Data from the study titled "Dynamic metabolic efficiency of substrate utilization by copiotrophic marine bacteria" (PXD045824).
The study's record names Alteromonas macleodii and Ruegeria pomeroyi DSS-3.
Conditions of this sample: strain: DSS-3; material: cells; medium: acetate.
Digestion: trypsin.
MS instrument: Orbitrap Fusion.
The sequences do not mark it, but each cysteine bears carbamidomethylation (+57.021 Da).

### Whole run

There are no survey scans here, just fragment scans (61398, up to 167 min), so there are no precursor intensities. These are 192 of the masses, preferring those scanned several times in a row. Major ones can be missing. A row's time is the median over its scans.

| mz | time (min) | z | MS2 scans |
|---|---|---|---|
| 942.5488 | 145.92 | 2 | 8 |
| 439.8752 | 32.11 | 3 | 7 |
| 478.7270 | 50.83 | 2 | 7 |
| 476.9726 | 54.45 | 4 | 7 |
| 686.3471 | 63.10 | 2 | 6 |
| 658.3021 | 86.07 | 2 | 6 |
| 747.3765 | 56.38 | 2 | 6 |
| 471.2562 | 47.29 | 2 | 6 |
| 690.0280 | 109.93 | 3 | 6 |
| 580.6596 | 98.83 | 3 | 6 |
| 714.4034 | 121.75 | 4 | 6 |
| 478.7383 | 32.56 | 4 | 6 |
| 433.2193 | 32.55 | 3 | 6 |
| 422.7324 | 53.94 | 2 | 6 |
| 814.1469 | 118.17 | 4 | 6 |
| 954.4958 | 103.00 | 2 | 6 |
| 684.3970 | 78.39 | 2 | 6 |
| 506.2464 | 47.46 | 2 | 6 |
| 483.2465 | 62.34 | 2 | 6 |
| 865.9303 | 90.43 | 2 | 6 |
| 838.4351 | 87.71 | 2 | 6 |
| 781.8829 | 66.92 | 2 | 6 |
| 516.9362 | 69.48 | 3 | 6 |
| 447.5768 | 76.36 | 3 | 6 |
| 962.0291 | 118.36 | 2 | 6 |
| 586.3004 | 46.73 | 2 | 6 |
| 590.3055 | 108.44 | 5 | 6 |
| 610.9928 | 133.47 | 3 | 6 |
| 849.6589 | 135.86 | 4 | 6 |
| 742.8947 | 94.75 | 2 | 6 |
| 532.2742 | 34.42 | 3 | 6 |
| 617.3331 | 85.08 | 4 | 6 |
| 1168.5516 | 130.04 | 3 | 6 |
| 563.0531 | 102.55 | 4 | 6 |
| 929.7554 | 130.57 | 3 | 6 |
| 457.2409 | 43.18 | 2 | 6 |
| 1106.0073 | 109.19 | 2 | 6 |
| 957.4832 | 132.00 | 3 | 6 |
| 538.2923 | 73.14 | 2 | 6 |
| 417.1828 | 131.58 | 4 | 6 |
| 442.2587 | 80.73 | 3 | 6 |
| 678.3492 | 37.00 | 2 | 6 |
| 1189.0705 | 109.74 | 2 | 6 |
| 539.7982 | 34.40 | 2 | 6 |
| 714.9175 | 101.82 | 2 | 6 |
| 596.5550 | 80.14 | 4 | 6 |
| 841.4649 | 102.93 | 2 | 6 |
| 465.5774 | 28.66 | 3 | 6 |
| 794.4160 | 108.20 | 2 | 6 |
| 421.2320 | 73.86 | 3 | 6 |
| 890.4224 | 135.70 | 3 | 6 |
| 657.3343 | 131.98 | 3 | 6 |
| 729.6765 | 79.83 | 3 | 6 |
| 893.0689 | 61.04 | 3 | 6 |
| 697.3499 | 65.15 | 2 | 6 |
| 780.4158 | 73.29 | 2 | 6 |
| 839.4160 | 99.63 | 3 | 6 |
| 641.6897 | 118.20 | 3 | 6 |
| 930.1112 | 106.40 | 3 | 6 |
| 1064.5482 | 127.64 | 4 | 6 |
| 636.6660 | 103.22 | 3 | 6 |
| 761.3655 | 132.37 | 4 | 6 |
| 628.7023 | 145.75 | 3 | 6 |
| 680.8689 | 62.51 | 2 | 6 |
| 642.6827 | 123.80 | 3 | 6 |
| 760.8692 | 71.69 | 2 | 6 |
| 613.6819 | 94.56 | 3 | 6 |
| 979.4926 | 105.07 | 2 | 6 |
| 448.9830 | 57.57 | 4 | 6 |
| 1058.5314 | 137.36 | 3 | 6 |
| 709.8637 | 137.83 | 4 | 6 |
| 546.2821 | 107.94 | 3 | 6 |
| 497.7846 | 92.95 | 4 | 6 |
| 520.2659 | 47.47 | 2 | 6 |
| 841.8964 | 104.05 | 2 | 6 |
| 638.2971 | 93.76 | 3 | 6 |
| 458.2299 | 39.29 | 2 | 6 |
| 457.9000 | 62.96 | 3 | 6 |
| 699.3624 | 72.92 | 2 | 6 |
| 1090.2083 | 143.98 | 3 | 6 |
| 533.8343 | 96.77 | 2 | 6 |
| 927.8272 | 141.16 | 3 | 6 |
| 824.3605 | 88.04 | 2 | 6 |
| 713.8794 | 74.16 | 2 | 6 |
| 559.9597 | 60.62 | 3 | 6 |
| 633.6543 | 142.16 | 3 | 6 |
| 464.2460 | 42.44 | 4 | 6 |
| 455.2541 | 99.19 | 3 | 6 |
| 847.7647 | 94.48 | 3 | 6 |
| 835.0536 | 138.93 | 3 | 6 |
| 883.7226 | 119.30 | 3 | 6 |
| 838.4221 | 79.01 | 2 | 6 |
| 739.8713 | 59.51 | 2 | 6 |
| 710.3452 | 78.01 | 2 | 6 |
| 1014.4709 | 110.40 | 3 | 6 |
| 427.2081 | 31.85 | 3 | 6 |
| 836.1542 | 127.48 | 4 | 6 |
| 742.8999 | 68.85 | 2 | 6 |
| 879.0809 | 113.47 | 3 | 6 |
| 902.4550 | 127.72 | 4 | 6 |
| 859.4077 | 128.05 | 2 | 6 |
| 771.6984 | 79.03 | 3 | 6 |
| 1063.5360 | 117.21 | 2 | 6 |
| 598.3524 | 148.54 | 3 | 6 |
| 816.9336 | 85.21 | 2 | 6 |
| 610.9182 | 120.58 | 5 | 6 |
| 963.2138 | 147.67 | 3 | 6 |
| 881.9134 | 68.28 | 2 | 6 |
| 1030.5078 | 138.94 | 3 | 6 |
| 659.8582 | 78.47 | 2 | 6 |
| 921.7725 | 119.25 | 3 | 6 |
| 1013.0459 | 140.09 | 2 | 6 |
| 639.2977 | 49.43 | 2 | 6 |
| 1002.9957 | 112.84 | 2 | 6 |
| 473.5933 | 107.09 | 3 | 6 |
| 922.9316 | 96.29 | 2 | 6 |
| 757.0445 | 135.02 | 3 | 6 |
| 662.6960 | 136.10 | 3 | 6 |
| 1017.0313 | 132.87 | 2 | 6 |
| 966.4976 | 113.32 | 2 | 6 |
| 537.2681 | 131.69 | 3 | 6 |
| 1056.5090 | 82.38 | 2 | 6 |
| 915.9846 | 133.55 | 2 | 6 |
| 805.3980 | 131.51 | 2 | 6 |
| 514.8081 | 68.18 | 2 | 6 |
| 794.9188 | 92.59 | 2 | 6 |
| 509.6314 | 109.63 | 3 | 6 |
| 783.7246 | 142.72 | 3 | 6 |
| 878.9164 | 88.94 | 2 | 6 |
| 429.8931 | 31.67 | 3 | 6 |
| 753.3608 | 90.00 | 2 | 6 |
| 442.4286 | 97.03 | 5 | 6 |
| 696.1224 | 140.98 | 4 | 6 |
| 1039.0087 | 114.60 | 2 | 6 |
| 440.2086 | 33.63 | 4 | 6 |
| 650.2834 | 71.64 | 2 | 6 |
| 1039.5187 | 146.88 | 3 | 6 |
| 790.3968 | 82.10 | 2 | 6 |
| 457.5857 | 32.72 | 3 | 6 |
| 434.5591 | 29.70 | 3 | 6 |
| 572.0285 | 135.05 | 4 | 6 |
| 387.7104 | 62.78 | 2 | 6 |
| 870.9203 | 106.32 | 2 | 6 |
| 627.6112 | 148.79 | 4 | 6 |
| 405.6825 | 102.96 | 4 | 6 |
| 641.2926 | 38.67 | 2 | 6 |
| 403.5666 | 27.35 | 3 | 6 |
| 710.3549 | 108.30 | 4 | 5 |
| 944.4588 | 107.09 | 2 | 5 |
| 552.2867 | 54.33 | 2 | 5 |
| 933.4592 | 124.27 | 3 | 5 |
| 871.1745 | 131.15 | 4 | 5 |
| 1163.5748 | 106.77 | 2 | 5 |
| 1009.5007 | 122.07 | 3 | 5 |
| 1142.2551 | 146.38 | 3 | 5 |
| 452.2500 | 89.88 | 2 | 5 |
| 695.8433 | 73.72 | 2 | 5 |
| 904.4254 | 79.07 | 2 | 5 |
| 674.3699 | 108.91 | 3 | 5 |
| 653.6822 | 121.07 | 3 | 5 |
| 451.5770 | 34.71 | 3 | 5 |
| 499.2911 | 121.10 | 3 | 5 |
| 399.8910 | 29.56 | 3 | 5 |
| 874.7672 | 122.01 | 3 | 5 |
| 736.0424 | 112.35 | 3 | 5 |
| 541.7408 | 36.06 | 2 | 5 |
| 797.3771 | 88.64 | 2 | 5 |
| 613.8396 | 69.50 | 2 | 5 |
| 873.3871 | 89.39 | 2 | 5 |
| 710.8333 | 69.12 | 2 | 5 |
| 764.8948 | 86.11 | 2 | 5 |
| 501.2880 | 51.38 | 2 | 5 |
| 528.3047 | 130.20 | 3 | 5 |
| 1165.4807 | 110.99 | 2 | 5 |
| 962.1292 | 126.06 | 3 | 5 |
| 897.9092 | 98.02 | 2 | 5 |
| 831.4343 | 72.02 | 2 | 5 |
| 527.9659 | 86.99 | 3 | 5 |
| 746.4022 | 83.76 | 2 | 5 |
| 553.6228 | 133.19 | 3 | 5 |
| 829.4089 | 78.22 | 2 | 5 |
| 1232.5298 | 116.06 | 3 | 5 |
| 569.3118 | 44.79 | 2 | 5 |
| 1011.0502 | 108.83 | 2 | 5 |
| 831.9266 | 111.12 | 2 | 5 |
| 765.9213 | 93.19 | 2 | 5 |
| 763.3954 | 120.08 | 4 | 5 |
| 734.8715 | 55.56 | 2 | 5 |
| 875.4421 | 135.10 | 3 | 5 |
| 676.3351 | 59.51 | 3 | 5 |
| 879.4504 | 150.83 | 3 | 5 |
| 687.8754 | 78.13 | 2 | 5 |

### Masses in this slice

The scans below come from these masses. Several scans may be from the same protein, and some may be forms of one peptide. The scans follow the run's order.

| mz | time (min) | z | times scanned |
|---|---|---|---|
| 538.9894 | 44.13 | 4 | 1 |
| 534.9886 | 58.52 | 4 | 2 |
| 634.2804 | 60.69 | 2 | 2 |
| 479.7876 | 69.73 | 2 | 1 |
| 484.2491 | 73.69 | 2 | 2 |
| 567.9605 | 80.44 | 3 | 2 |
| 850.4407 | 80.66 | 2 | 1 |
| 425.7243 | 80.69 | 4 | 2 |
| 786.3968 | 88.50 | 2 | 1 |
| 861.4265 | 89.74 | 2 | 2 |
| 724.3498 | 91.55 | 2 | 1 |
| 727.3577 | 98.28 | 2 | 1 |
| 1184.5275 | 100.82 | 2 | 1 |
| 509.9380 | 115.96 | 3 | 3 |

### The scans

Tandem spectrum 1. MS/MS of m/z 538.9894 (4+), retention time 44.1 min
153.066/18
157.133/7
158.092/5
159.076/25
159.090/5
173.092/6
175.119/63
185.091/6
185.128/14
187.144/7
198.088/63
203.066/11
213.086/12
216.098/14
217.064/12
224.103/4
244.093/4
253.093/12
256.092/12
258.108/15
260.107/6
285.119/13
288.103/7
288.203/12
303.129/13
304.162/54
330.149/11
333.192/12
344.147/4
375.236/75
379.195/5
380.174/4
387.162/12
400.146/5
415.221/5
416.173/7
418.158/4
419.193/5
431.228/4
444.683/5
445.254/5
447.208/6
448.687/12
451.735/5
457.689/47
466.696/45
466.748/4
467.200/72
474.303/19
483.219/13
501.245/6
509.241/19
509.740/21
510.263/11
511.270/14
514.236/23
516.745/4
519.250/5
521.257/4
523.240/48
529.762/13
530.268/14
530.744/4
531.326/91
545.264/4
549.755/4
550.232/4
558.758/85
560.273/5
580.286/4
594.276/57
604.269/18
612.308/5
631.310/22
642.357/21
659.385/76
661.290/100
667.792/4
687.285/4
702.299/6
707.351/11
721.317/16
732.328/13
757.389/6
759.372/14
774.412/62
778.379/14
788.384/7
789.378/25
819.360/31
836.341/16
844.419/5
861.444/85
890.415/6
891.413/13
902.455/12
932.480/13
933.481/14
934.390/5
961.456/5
Ranking:
  DRDYHGSTLAAM(ox)SAGGQDER [0.99]
Protein: Taurine--pyruvate aminotransferase (tpa, Q5LVM7)
Assignments:
158.092 y1-NH3+
175.119 y1+
198.088 internal SAG-H2O
216.098 internal SAG
304.162 y2+
344.147 b5++
387.162 b3+
416.173 b7++
419.193 y3+
457.689 b8-H2O++
466.696 b8++
514.236 b9-H2O++
523.240 b9++
549.755 b10-H2O++
558.758 b10++
594.276 b11++
604.269 y5+
661.290 y6+
667.792 b12++
687.285 b5+
702.299 b13-H2O++
732.328 y7+
819.360 y8+
Likely interfering peptide: IAMQADAQAR/2 at m/z 537.77, with b2+ 185.128, y4+ 445.254, y7+ 759.372, y8+ 890.415, y9+ 961.456

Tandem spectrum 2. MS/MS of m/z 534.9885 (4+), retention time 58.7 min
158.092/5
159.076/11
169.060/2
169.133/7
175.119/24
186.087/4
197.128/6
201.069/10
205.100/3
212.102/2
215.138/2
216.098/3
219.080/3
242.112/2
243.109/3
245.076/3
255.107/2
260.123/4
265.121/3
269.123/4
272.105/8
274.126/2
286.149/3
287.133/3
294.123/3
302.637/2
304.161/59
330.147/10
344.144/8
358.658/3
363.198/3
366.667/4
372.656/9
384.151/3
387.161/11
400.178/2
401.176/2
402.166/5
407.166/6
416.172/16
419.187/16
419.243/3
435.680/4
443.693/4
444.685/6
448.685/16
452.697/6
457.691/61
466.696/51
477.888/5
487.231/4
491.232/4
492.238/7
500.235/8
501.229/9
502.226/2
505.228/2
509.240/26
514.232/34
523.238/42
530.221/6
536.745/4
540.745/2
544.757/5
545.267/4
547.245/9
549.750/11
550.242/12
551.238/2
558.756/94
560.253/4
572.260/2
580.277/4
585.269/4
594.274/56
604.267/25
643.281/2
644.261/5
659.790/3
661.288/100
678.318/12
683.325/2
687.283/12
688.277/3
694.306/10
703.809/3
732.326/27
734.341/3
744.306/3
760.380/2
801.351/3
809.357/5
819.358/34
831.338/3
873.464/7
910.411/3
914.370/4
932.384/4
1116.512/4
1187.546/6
Relative to scan 1, the neutral mass is about 16.00 Da lighter. Recurring here: that scan's b11++, y1+, y2+, y3+, y5+, y6+, y7+ and y8+. Shifted by that mass, divided by the ion's charge: that scan's b12++ to 659.790.
Ranking:
  DRDYHGSTLAAMSAGGQDER [0.99]
Protein: Taurine--pyruvate aminotransferase (tpa, Q5LVM7)
Assignments:
158.092 y1-NH3+
159.076 internal SA
175.119 y1+
186.087 internal GQ
197.128 internal TL-H2O
201.069 internal MS-H2O
215.138 internal TL
216.098 internal SAG
219.080 internal MS
243.109 internal GGQ
245.076 internal DE
255.107 b2-NH3+
265.121 y4-H2O++
274.126 y4++
286.149 y2-H2O+
287.133 y2-NH3+
294.123 y5-NH3++
302.637 y5++
304.161 y2+
344.144 b5++
366.667 y7++
372.656 b6++
387.161 b3+
401.176 y3-H2O+
407.166 b7-H2O++
416.172 b7++
419.187 y3+
457.691 b8-H2O++
466.696 b8++
514.232 b9-H2O++
523.238 b9++
530.221 y4-NH3+
547.245 y4+
549.750 b10-H2O++
550.242 b10-NH3++
558.756 b10++
572.260 internal RDYH
585.269 b11-H2O++
594.274 b11++
604.267 y5+
643.281 y6-H2O+
644.261 y6-NH3+
659.790 b12++
661.288 y6+
687.283 b5+
694.306 b13-H2O++
732.326 y7+
744.306 b6+
801.351 y8-H2O+
819.358 y8+
831.338 b7+
914.370 b8-H2O+
932.384 b8+
1116.512 b10+
1187.546 b11+

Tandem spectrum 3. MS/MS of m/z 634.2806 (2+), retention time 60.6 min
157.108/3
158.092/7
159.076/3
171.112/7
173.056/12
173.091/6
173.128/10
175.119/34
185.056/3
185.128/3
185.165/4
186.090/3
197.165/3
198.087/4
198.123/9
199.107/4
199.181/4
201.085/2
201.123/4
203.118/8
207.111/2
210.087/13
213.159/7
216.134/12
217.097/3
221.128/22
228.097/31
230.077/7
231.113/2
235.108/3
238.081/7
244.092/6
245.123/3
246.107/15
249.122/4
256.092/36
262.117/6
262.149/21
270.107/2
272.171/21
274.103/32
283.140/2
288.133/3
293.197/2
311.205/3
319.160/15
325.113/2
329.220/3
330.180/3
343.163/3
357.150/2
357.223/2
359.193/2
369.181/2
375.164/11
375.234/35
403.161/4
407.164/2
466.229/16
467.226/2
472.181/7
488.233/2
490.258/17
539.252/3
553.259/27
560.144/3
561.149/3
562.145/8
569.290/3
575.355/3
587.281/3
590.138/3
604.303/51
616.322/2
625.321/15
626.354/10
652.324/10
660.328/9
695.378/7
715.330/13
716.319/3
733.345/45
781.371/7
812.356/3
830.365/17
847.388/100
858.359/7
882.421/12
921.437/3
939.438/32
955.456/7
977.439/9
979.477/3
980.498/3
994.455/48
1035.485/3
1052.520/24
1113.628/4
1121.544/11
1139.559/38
Ranking:
  DGTFNENDLSR [0.99]
Protein: Taurine--pyruvate aminotransferase (tpa, Q5LVM7)
Assignments:
157.108 y1-H2O+
158.092 y1-NH3+
159.076 internal GT
173.056 b2+
173.128 internal LS-CO
175.119 y1+
201.123 internal LS
221.128 internal TF-CO
230.077 internal ND
231.113 internal TF-H2O
244.092 internal NE
245.123 y2-NH3+
246.107 a3+
249.122 internal TF
256.092 b3-H2O+
262.117 internal FN
262.149 y2+
274.103 b3+
343.163 internal NDL
357.223 y3-H2O+
375.234 y3+
403.161 b4-H2O+
490.258 y4+
539.252 y9-H2O++
587.281 y5-NH3+
604.303 y5+
715.330 y6-H2O+
716.319 y6-NH3+
733.345 y6+
830.365 y7-NH3+
847.388 y7+
994.455 y8+
Likely interfering peptide: KSLGTEVSFGDK/2 at m/z 634.33, with b2+ 216.134, y3+ 319.160, b3+ 329.220, y4+ 466.229, y5+ 553.259, y6+ 652.324, y7+ 781.371, y8+ 882.421, y9+ 939.438, y10+ 1052.520, b11+ 1121.544, y11+ 1139.559

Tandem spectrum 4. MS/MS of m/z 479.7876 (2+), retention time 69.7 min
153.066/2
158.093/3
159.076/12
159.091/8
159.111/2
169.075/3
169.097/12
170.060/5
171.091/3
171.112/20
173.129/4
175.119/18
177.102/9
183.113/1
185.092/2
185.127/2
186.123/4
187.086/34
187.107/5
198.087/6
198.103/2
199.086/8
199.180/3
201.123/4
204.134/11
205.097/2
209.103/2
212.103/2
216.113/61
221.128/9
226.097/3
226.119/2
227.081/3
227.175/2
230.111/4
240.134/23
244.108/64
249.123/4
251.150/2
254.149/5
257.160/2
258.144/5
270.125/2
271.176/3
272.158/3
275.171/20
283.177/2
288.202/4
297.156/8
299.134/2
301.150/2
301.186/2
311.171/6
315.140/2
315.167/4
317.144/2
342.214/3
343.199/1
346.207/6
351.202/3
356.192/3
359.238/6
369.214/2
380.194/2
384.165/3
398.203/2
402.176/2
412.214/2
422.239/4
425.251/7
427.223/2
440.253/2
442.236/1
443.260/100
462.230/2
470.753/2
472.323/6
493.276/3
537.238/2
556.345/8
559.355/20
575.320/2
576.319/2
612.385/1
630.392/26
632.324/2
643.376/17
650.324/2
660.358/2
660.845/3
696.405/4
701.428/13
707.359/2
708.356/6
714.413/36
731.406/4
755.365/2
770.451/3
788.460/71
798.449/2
Ranking:
  AVSAASLALR [0.99]
Protein: L-serine dehydratase (sdaA, Q5LTT9)
Assignments:
158.093 y1-NH3+
171.112 b2+
175.119 y1+
212.103 internal SAA-H2O
230.111 internal SAA
240.134 b3-H2O+
254.149 internal ASL-H2O
258.144 b3+
271.176 y2-NH3+
272.158 internal ASL
288.202 y2+
311.171 b4-H2O+
317.144 internal SAAS
342.214 y3-NH3+
343.199 internal AASL
359.238 y3+
472.323 y4+
559.355 y5+
612.385 y6-H2O+
630.392 y6+
701.428 y7+
770.451 y8-H2O+
788.460 y8+
Likely interfering peptide: GWASIPAAGK/2 at m/z 479.26, with y2+ 204.134, b2+ 244.108, y3+ 275.171, y4+ 346.207, b4+ 402.176, y5+ 443.260, y6+ 556.345, y7+ 643.376, y8+ 714.413

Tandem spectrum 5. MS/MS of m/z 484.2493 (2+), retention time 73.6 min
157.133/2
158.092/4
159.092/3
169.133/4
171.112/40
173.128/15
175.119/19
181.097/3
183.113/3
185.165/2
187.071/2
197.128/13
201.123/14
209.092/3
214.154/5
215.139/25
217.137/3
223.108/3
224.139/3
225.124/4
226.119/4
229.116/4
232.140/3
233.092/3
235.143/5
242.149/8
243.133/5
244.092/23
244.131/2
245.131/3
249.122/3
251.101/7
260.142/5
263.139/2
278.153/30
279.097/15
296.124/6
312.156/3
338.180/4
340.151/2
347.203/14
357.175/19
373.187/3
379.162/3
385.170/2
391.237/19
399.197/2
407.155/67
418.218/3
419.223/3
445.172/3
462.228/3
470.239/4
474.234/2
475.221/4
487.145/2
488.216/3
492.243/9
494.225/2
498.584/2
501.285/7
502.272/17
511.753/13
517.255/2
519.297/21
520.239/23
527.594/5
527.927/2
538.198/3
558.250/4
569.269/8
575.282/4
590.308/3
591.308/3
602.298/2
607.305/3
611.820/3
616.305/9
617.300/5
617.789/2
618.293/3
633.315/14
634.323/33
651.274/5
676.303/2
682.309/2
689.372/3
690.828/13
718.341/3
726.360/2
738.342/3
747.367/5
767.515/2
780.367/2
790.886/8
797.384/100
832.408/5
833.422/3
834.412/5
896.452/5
Ranking:
  AVYDQLMK [0.99]
Protein: Taurine--pyruvate aminotransferase (tpa, Q5LVM7)
Assignments:
171.112 b2+
260.142 y2-H2O+
278.153 y2+
357.175 internal DQL
373.187 internal QLM
391.237 y3+
399.197 y6++
407.155 internal YDQ
488.216 internal DQLM
501.285 y4-H2O+
502.272 y4-NH3+
519.297 y4+
520.239 internal YDQL
617.300 y5-NH3+
634.323 y5+
797.384 y6+
896.452 y7+

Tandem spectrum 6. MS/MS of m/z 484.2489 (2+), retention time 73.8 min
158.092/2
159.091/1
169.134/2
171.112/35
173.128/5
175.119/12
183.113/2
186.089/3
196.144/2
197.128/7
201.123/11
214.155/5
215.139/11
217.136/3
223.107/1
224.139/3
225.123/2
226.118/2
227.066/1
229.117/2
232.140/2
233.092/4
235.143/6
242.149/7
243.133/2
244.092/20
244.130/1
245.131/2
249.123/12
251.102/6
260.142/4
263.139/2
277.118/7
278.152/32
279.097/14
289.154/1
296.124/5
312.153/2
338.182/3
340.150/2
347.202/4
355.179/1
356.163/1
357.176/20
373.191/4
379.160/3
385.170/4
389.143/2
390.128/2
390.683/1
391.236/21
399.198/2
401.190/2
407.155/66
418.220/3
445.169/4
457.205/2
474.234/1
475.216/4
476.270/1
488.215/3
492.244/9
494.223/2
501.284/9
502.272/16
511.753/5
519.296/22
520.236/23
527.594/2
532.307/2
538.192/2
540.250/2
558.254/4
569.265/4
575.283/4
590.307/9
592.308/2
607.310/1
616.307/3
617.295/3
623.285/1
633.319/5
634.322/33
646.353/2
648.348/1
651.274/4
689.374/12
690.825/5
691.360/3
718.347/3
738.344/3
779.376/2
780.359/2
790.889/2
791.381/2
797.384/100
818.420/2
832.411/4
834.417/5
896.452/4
The same precursor as scan 5 and at about the same time. Shared peaks include that scan's b2+, y2+, y3+, y4+, y5+, y6+, y6++ and y7+.
Ranking:
  AVYDQLMK [0.99]
Protein: Taurine--pyruvate aminotransferase (tpa, Q5LVM7)
Assignments:
171.112 b2+
260.142 y2-H2O+
278.152 y2+
357.176 internal DQL
373.191 internal QLM
390.683 y6-NH3++
391.236 y3+
399.198 y6++
407.155 internal YDQ
488.215 internal DQLM
501.284 y4-H2O+
502.272 y4-NH3+
519.296 y4+
520.236 internal YDQL
616.307 y5-H2O+
617.295 y5-NH3+
634.322 y5+
779.376 y6-H2O+
780.359 y6-NH3+
797.384 y6+
896.452 y7+

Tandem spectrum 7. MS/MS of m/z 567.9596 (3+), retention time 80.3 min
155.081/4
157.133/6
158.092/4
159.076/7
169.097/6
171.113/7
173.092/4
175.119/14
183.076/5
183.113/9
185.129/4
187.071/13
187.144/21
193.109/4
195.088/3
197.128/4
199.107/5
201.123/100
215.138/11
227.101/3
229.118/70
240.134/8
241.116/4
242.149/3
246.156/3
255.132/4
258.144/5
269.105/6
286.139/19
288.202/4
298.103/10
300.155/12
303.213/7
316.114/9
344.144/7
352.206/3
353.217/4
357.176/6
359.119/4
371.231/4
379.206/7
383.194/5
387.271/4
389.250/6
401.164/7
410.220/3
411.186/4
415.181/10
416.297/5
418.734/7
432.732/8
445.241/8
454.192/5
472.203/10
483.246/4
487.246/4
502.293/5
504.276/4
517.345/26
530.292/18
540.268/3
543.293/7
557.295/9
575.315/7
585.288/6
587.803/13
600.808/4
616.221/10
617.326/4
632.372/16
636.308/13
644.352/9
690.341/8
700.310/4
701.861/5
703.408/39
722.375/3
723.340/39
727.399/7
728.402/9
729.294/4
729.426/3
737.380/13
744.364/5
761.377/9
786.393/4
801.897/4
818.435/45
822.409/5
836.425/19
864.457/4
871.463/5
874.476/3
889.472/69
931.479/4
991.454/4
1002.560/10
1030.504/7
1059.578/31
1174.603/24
Ranking:
  KEELGLGHLSGAEFGR at M+2 [0.90]
Protein: Taurine--pyruvate aminotransferase (tpa, Q5LVM7)
Assignments:
158.092 y1-NH3+
175.119 y1+
240.134 b2-H2O+
241.116 b2-NH3+
258.144 b2+
379.206 y3+
432.732 b8++
483.246 b4-NH3+
487.246 y9++
540.268 b5-NH3+
557.295 b5+
600.808 y12++
636.308 y6+
723.340 y7+
727.399 b7+
728.402 b7+ iso1
786.393 y15++
836.425 y8+
864.457 b8+
1030.504 y10+

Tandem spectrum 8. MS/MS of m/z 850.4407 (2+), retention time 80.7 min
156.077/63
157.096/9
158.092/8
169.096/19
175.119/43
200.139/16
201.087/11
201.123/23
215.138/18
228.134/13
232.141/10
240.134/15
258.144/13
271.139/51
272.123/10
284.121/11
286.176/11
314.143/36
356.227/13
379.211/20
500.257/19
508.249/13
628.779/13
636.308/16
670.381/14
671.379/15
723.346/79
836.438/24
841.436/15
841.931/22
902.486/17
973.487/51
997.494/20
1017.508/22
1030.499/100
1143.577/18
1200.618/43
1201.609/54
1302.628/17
Ranking:
  KEELGLGHLSGAEFGR [0.99]
Protein: Taurine--pyruvate aminotransferase (tpa, Q5LVM7)
Assignments:
158.092 y1-NH3+
175.119 y1+
201.087 internal AE
201.123 internal LS
228.134 internal GLG
232.141 y2+
240.134 b2-H2O+
258.144 b2+
379.211 y3+
508.249 y4+
636.308 y6+
670.381 b6+
723.346 y7+
836.438 y8+
841.436 prec-H2O++
841.931 prec-NH3++
973.487 y9+
1030.499 y10+
1143.577 y11+
1200.618 y12+

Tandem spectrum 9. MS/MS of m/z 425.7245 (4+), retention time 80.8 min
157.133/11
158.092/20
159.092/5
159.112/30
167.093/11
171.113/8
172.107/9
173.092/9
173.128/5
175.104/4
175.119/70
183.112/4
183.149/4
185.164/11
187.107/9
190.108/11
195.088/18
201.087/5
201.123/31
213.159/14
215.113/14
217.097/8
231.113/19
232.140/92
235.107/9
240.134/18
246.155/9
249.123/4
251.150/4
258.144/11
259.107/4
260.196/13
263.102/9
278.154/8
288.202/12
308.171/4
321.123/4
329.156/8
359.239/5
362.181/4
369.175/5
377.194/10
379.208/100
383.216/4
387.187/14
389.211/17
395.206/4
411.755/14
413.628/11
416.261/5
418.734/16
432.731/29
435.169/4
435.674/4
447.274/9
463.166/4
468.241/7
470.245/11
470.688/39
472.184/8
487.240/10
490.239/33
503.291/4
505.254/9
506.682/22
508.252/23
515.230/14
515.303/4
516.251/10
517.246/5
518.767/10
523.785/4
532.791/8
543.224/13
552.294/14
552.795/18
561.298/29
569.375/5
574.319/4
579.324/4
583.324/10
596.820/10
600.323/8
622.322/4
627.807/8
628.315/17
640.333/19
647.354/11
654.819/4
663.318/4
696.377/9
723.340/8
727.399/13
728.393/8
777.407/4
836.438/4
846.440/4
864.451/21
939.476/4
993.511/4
Same neutral mass as scan 8, in a different charge state and at about the same time. The peaks in common include that scan's b2+, y1+, y2+, y3+, y4+ and y7+.
Ranking:
  KEELGLGHLSGAEFGR [0.99]
Protein: Taurine--pyruvate aminotransferase (tpa, Q5LVM7)
Assignments:
158.092 y1-NH3+
167.093 internal GH-CO
171.113 internal LG
173.092 internal AE-CO
173.128 internal LS-CO
175.119 y1+
183.112 internal LS-H2O
190.108 y3++
195.088 internal GH
201.087 internal AE
201.123 internal LS
215.113 y2-NH3+
232.140 y2+
240.134 b2-H2O+
251.150 internal HL
258.144 b2+
308.171 internal LGH
369.175 b3-H2O+
379.208 y3+
387.187 b3+
395.206 internal GHLS
432.731 b8++
487.240 y9++
490.239 y4-H2O+
508.252 y4+
523.785 b10-H2O++
532.791 b10++
552.294 b11-H2O++
552.795 b11-H2O++ iso1
561.298 b11++
596.820 b12++
723.340 y7+
727.399 b7+
846.440 b8-H2O+
864.451 b8+

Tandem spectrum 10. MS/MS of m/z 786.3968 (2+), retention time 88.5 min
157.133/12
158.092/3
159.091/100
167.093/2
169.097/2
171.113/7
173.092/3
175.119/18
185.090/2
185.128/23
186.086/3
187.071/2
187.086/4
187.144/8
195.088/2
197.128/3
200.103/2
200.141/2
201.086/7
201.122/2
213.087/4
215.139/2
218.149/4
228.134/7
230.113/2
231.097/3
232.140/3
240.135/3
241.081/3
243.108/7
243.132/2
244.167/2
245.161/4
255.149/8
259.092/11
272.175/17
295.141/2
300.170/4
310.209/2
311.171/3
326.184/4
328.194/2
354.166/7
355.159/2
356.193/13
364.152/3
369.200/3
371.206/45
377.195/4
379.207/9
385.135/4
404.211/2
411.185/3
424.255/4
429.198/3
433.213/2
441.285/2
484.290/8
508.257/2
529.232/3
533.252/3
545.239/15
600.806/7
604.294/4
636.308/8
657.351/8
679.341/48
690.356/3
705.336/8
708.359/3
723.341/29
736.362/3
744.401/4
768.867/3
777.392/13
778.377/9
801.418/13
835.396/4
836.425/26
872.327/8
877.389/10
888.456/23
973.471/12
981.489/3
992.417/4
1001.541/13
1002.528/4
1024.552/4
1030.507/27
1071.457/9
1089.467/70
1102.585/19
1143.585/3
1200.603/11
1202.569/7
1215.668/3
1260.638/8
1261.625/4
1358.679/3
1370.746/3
Compared with scan 8, this peptide measures about 128.09 Da lighter. Recurring here: that scan's y3+, y4+, y6+, y7+, y8+, y10+, y11+ and y12+.
Ranking:
  EELGLGHLSGAEFGR [0.99]
Protein: Taurine--pyruvate aminotransferase (tpa, Q5LVM7)
Assignments:
158.092 y1-NH3+
175.119 y1+
228.134 internal GLG
231.097 a2+
232.140 y2+
241.081 b2-H2O+
259.092 b2+
354.166 b3-H2O+
379.207 y3+
411.185 b4-H2O+
429.198 b4+
508.257 y4+
600.806 y12++
636.308 y6+
657.351 y13++
705.336 y7-H2O+
723.341 y7+
736.362 b7+
777.392 prec-H2O++
836.425 y8+
1030.507 y10+
1143.585 y11+
1200.603 y12+

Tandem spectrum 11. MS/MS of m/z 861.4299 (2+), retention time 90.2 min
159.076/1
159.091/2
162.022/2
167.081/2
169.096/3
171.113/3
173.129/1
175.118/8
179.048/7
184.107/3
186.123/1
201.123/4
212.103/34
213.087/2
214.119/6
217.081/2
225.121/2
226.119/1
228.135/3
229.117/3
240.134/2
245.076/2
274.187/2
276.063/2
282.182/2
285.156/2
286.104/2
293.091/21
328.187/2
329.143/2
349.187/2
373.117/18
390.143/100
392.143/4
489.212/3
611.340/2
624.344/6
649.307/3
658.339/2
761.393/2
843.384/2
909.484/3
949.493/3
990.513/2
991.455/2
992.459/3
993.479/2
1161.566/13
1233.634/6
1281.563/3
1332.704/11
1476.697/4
Ranking:
  YKETSLGGLAVNVPNC [0.90]
Protein: L-serine dehydratase (sdaA, Q5LTT9)
Assignments:
171.113 internal LG
173.129 internal SL-CO
179.048 y1+
184.107 internal PN-CO
186.123 internal VN-CO
201.123 internal SL
212.103 internal PN
214.119 internal VN
228.135 internal LGG
276.063 y2-NH3+
285.156 internal AVN
293.091 y2+
373.117 y3-NH3+
390.143 y3+
489.212 y4+
658.339 b13-NH3++
949.493 b9+
1233.634 b12+
1332.704 b13+

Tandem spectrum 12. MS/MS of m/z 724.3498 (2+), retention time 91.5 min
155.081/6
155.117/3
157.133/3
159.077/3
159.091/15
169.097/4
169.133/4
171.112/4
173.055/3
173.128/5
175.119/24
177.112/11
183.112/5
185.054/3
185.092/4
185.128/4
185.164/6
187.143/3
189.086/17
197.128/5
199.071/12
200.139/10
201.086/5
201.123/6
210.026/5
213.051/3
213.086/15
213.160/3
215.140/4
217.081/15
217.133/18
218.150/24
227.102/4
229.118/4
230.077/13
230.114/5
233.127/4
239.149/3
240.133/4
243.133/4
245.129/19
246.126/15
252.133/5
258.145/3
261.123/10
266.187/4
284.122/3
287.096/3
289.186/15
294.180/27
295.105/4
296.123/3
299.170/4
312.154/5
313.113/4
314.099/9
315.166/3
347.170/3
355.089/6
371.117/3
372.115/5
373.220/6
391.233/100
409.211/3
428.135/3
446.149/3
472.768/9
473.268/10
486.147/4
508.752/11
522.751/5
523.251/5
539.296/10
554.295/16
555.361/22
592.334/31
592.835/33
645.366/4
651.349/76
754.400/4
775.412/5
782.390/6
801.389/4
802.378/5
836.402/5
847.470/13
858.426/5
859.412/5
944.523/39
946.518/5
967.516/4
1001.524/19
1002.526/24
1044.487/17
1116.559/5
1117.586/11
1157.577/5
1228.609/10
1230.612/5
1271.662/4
Ranking:
  DTNDGPPVPYPFK at M+1 [0.99]
Protein: L-serine dehydratase (sdaA, Q5LTT9)
Assignments:
189.086 a2+
199.071 b2-H2O+
217.081 b2+
252.133 internal GPP
287.096 internal NDG
294.180 y2+
313.113 b3-H2O+
314.099 b3-NH3+
373.220 y3-H2O+
391.233 y3+
428.135 b4-H2O+
446.149 b4+
472.768 y8++
473.268 y8++ iso1
486.147 b5-NH3+
554.295 y4+
651.349 y5+
847.470 y7+
944.523 y8+
1116.559 y10+
1230.612 y11+

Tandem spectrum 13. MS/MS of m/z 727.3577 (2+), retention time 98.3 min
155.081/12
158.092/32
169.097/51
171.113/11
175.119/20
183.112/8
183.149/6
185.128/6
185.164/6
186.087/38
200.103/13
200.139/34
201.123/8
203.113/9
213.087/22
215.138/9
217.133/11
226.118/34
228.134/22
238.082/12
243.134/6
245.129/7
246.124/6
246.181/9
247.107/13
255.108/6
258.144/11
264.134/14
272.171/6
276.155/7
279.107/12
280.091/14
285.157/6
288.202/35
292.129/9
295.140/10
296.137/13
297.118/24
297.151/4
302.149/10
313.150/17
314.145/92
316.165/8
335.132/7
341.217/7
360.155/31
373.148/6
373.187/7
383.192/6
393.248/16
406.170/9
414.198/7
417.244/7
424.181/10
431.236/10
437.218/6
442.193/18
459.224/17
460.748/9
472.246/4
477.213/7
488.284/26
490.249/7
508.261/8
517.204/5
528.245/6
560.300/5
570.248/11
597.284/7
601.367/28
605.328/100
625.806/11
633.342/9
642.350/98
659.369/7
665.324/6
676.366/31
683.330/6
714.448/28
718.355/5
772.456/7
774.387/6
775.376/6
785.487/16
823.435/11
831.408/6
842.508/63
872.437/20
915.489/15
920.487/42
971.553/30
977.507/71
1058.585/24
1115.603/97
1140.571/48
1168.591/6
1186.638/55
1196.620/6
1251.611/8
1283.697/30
Ranking:
  NAQYGPFAPDFVK [0.99]
Protein: Taurine--pyruvate aminotransferase (tpa, Q5LVM7)
Assignments:
158.092 a2+
186.087 b2+
246.181 y2+
296.137 b3-H2O+
297.118 b3-NH3+
302.149 internal GPF
314.145 b3+
316.165 internal PFA
360.155 internal PDF
373.187 internal GPFA
393.248 y3+
459.224 internal PDFV
460.748 y8++
477.213 b4+
517.204 b5-NH3+
528.245 internal PFAPD
605.328 y5+
676.366 y6+
718.355 prec-H2O++
823.435 y7+
920.487 y8+
977.507 y9+
1140.571 y10+
1251.611 y11-NH3+
Likely interfering peptide: AVPAGSEGALIAELR/2 at m/z 727.40, with b2+ 171.113, y1+ 175.119, y2+ 288.202, y3+ 417.244, y4+ 488.284, y5+ 601.367, y6+ 714.448, y7+ 785.487, y8+ 842.508, y9+ 971.553, y10+ 1058.585, y11+ 1115.603, y12+ 1186.638, y13+ 1283.697

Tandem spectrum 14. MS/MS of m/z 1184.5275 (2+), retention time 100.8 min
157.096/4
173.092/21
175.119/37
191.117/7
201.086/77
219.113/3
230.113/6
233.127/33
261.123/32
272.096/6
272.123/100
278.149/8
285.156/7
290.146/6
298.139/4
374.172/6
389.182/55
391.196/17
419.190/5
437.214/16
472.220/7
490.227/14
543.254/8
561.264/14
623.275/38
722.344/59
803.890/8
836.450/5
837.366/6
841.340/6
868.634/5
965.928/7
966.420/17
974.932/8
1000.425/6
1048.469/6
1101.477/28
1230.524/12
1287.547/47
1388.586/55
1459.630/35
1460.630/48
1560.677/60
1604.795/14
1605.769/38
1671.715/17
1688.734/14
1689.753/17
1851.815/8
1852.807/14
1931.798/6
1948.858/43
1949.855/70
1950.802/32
Ranking:
  AEAFPYQTATGETYDVGEFDR at M+1 [0.90]
Protein: Xanthine dehydrogenase family protein, large subunit (SPO3019, Q5LP33)
Assignments:
157.096 internal VG
173.092 a2+
175.119 y1+
191.117 internal AF-CO
201.086 b2+
219.113 internal AF
230.113 internal QT
233.127 internal PY-CO
261.123 internal PY
272.123 b3+
290.146 y2+
389.182 internal PYQ
391.196 a4+
419.190 b4+
437.214 y3+
490.227 internal PYQT
561.264 internal PYQTA
623.275 y5+
722.344 y6+
837.366 y7+
965.928 y17-H2O++
966.420 y17-NH3++
974.932 y17++
1000.425 y8+
1048.469 y18++
1101.477 y9+
1230.524 y10+
1287.547 y11+
1388.586 y12+
1459.630 y13+
1460.630 y13+ iso1
1560.677 y14+
1671.715 y15-NH3+
1688.734 y15+
1851.815 y16+
1852.807 y16+ iso1
1931.798 y17-NH3+
1948.858 y17+
1949.855 y17+ iso1

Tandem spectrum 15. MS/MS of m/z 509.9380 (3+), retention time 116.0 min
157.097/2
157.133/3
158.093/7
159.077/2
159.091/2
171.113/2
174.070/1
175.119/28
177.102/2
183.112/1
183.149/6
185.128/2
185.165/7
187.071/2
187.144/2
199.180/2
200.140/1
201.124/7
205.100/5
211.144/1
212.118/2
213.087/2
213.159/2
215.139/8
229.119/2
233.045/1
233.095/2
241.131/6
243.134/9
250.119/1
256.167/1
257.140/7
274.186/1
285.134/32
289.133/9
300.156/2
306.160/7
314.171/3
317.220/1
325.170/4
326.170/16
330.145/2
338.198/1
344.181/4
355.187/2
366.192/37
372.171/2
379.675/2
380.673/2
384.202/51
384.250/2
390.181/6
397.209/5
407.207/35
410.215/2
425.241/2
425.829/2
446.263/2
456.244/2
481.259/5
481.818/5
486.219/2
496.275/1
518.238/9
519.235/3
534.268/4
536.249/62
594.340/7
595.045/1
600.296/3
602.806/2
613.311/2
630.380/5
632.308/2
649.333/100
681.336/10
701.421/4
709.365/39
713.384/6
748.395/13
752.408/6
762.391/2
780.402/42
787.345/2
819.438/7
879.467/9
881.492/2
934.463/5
Ranking:
  HFVPLDAVIETMR [0.99]
Protein: L-serine dehydratase (sdaA, Q5LTT9)
Assignments:
158.093 y1-NH3+
159.077 internal DA-CO
171.113 internal AV
175.119 y1+
183.149 internal PL-CO
185.165 internal VI-CO
187.071 internal DA
201.124 internal LD-CO
205.100 internal TM-CO
211.144 internal PL
213.159 internal VI
215.139 internal IE-CO
229.119 internal LD
233.095 internal TM
241.131 b4++
243.134 internal IE
257.140 a2+
285.134 b2+
289.133 y2-NH3+
300.156 internal LDA
306.160 y2+
325.170 y5++
326.170 internal PLD
344.181 internal IET
355.187 b6++
366.192 b3-H2O+
384.202 b3+
390.181 y3-NH3+
397.209 internal PLDA
407.207 y3+
425.241 internal VPLD
481.259 b4+
496.275 internal PLDAV
518.238 y4-H2O+
536.249 y4+
594.340 b5+
632.308 y5-NH3+
649.333 y5+
709.365 b6+
748.395 y6+
752.408 a7+
762.391 b7-H2O+
780.402 b7+
819.438 y7+
879.467 b8+
934.463 y8+

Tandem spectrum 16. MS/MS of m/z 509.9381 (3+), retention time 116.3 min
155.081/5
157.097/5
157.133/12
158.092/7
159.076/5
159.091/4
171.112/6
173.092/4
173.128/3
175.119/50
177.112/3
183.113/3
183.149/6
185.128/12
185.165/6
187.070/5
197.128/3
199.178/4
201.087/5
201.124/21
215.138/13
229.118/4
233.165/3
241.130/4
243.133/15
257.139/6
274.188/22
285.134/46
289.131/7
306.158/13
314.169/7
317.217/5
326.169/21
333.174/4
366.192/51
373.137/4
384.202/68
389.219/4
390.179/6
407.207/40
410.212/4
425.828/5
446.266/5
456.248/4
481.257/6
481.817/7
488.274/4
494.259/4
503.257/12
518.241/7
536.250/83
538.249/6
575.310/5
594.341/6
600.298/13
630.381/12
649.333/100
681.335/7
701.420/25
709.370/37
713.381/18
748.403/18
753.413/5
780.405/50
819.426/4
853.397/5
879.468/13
Same precursor as scan 15 and at about the same time. Shared peaks include scan 15's b8+, y1+, y2+, y3+, y4+, y5+, y6+ and y7+.
Ranking:
  HFVPLDAVIETMR [0.99]
Protein: L-serine dehydratase (sdaA, Q5LTT9)
Assignments:
158.092 y1-NH3+
159.076 internal DA-CO
171.112 internal AV
175.119 y1+
187.070 internal DA
197.128 internal VP
201.124 internal LD-CO
215.138 internal IE-CO
229.118 internal LD
241.130 b4++
243.133 internal IE
257.139 a2+
285.134 b2+
289.131 y2-NH3+
306.158 y2+
326.169 internal PLD
366.192 b3-H2O+
384.202 b3+
390.179 y3-NH3+
407.207 y3+
481.257 b4+
518.241 y4-H2O+
536.250 y4+
594.341 b5+
649.333 y5+
709.370 b6+
748.403 y6+
780.405 b7+
819.426 y7+
879.468 b8+

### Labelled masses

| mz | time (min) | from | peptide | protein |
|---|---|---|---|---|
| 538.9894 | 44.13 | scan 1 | DRDYHGSTLAAM(ox)SAGGQDER | tpa |
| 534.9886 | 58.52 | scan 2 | DRDYHGSTLAAMSAGGQDER | tpa |
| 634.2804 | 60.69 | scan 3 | DGTFNENDLSR | tpa |
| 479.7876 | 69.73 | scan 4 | AVSAASLALR | sdaA |
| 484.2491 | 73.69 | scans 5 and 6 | AVYDQLMK | tpa |
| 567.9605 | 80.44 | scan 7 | KEELGLGHLSGAEFGR at M+2 | tpa |
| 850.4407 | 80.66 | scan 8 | KEELGLGHLSGAEFGR | tpa |
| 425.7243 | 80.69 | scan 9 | KEELGLGHLSGAEFGR | tpa |
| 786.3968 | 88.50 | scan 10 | EELGLGHLSGAEFGR | tpa |
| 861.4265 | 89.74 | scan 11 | YKETSLGGLAVNVPNC | sdaA |
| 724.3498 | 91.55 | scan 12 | DTNDGPPVPYPFK at M+1 | sdaA |
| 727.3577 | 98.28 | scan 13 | NAQYGPFAPDFVK | tpa |
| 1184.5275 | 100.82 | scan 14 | AEAFPYQTATGETYDVGEFDR at M+1 | Xanthine dehydrogenase family protein, large subunit (Q5LP33) |
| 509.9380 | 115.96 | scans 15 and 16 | HFVPLDAVIETMR | sdaA |

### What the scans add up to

- Scans 1, 2, 3, 5, 6, 7, 8, 9, 10 and 13: 6 peptides of Taurine--pyruvate aminotransferase (tpa, Q5LVM7). These scans cover residues 2-12, 78-85, 151-183 and 192-207 of its 465 residues.
- Scans 4, 11, 12, 15 and 16: 4 peptides of L-serine dehydratase (sdaA, Q5LTT9). These scans cover residues 162-174, 406-415, 420-432 and 442-457 of its 457 residues.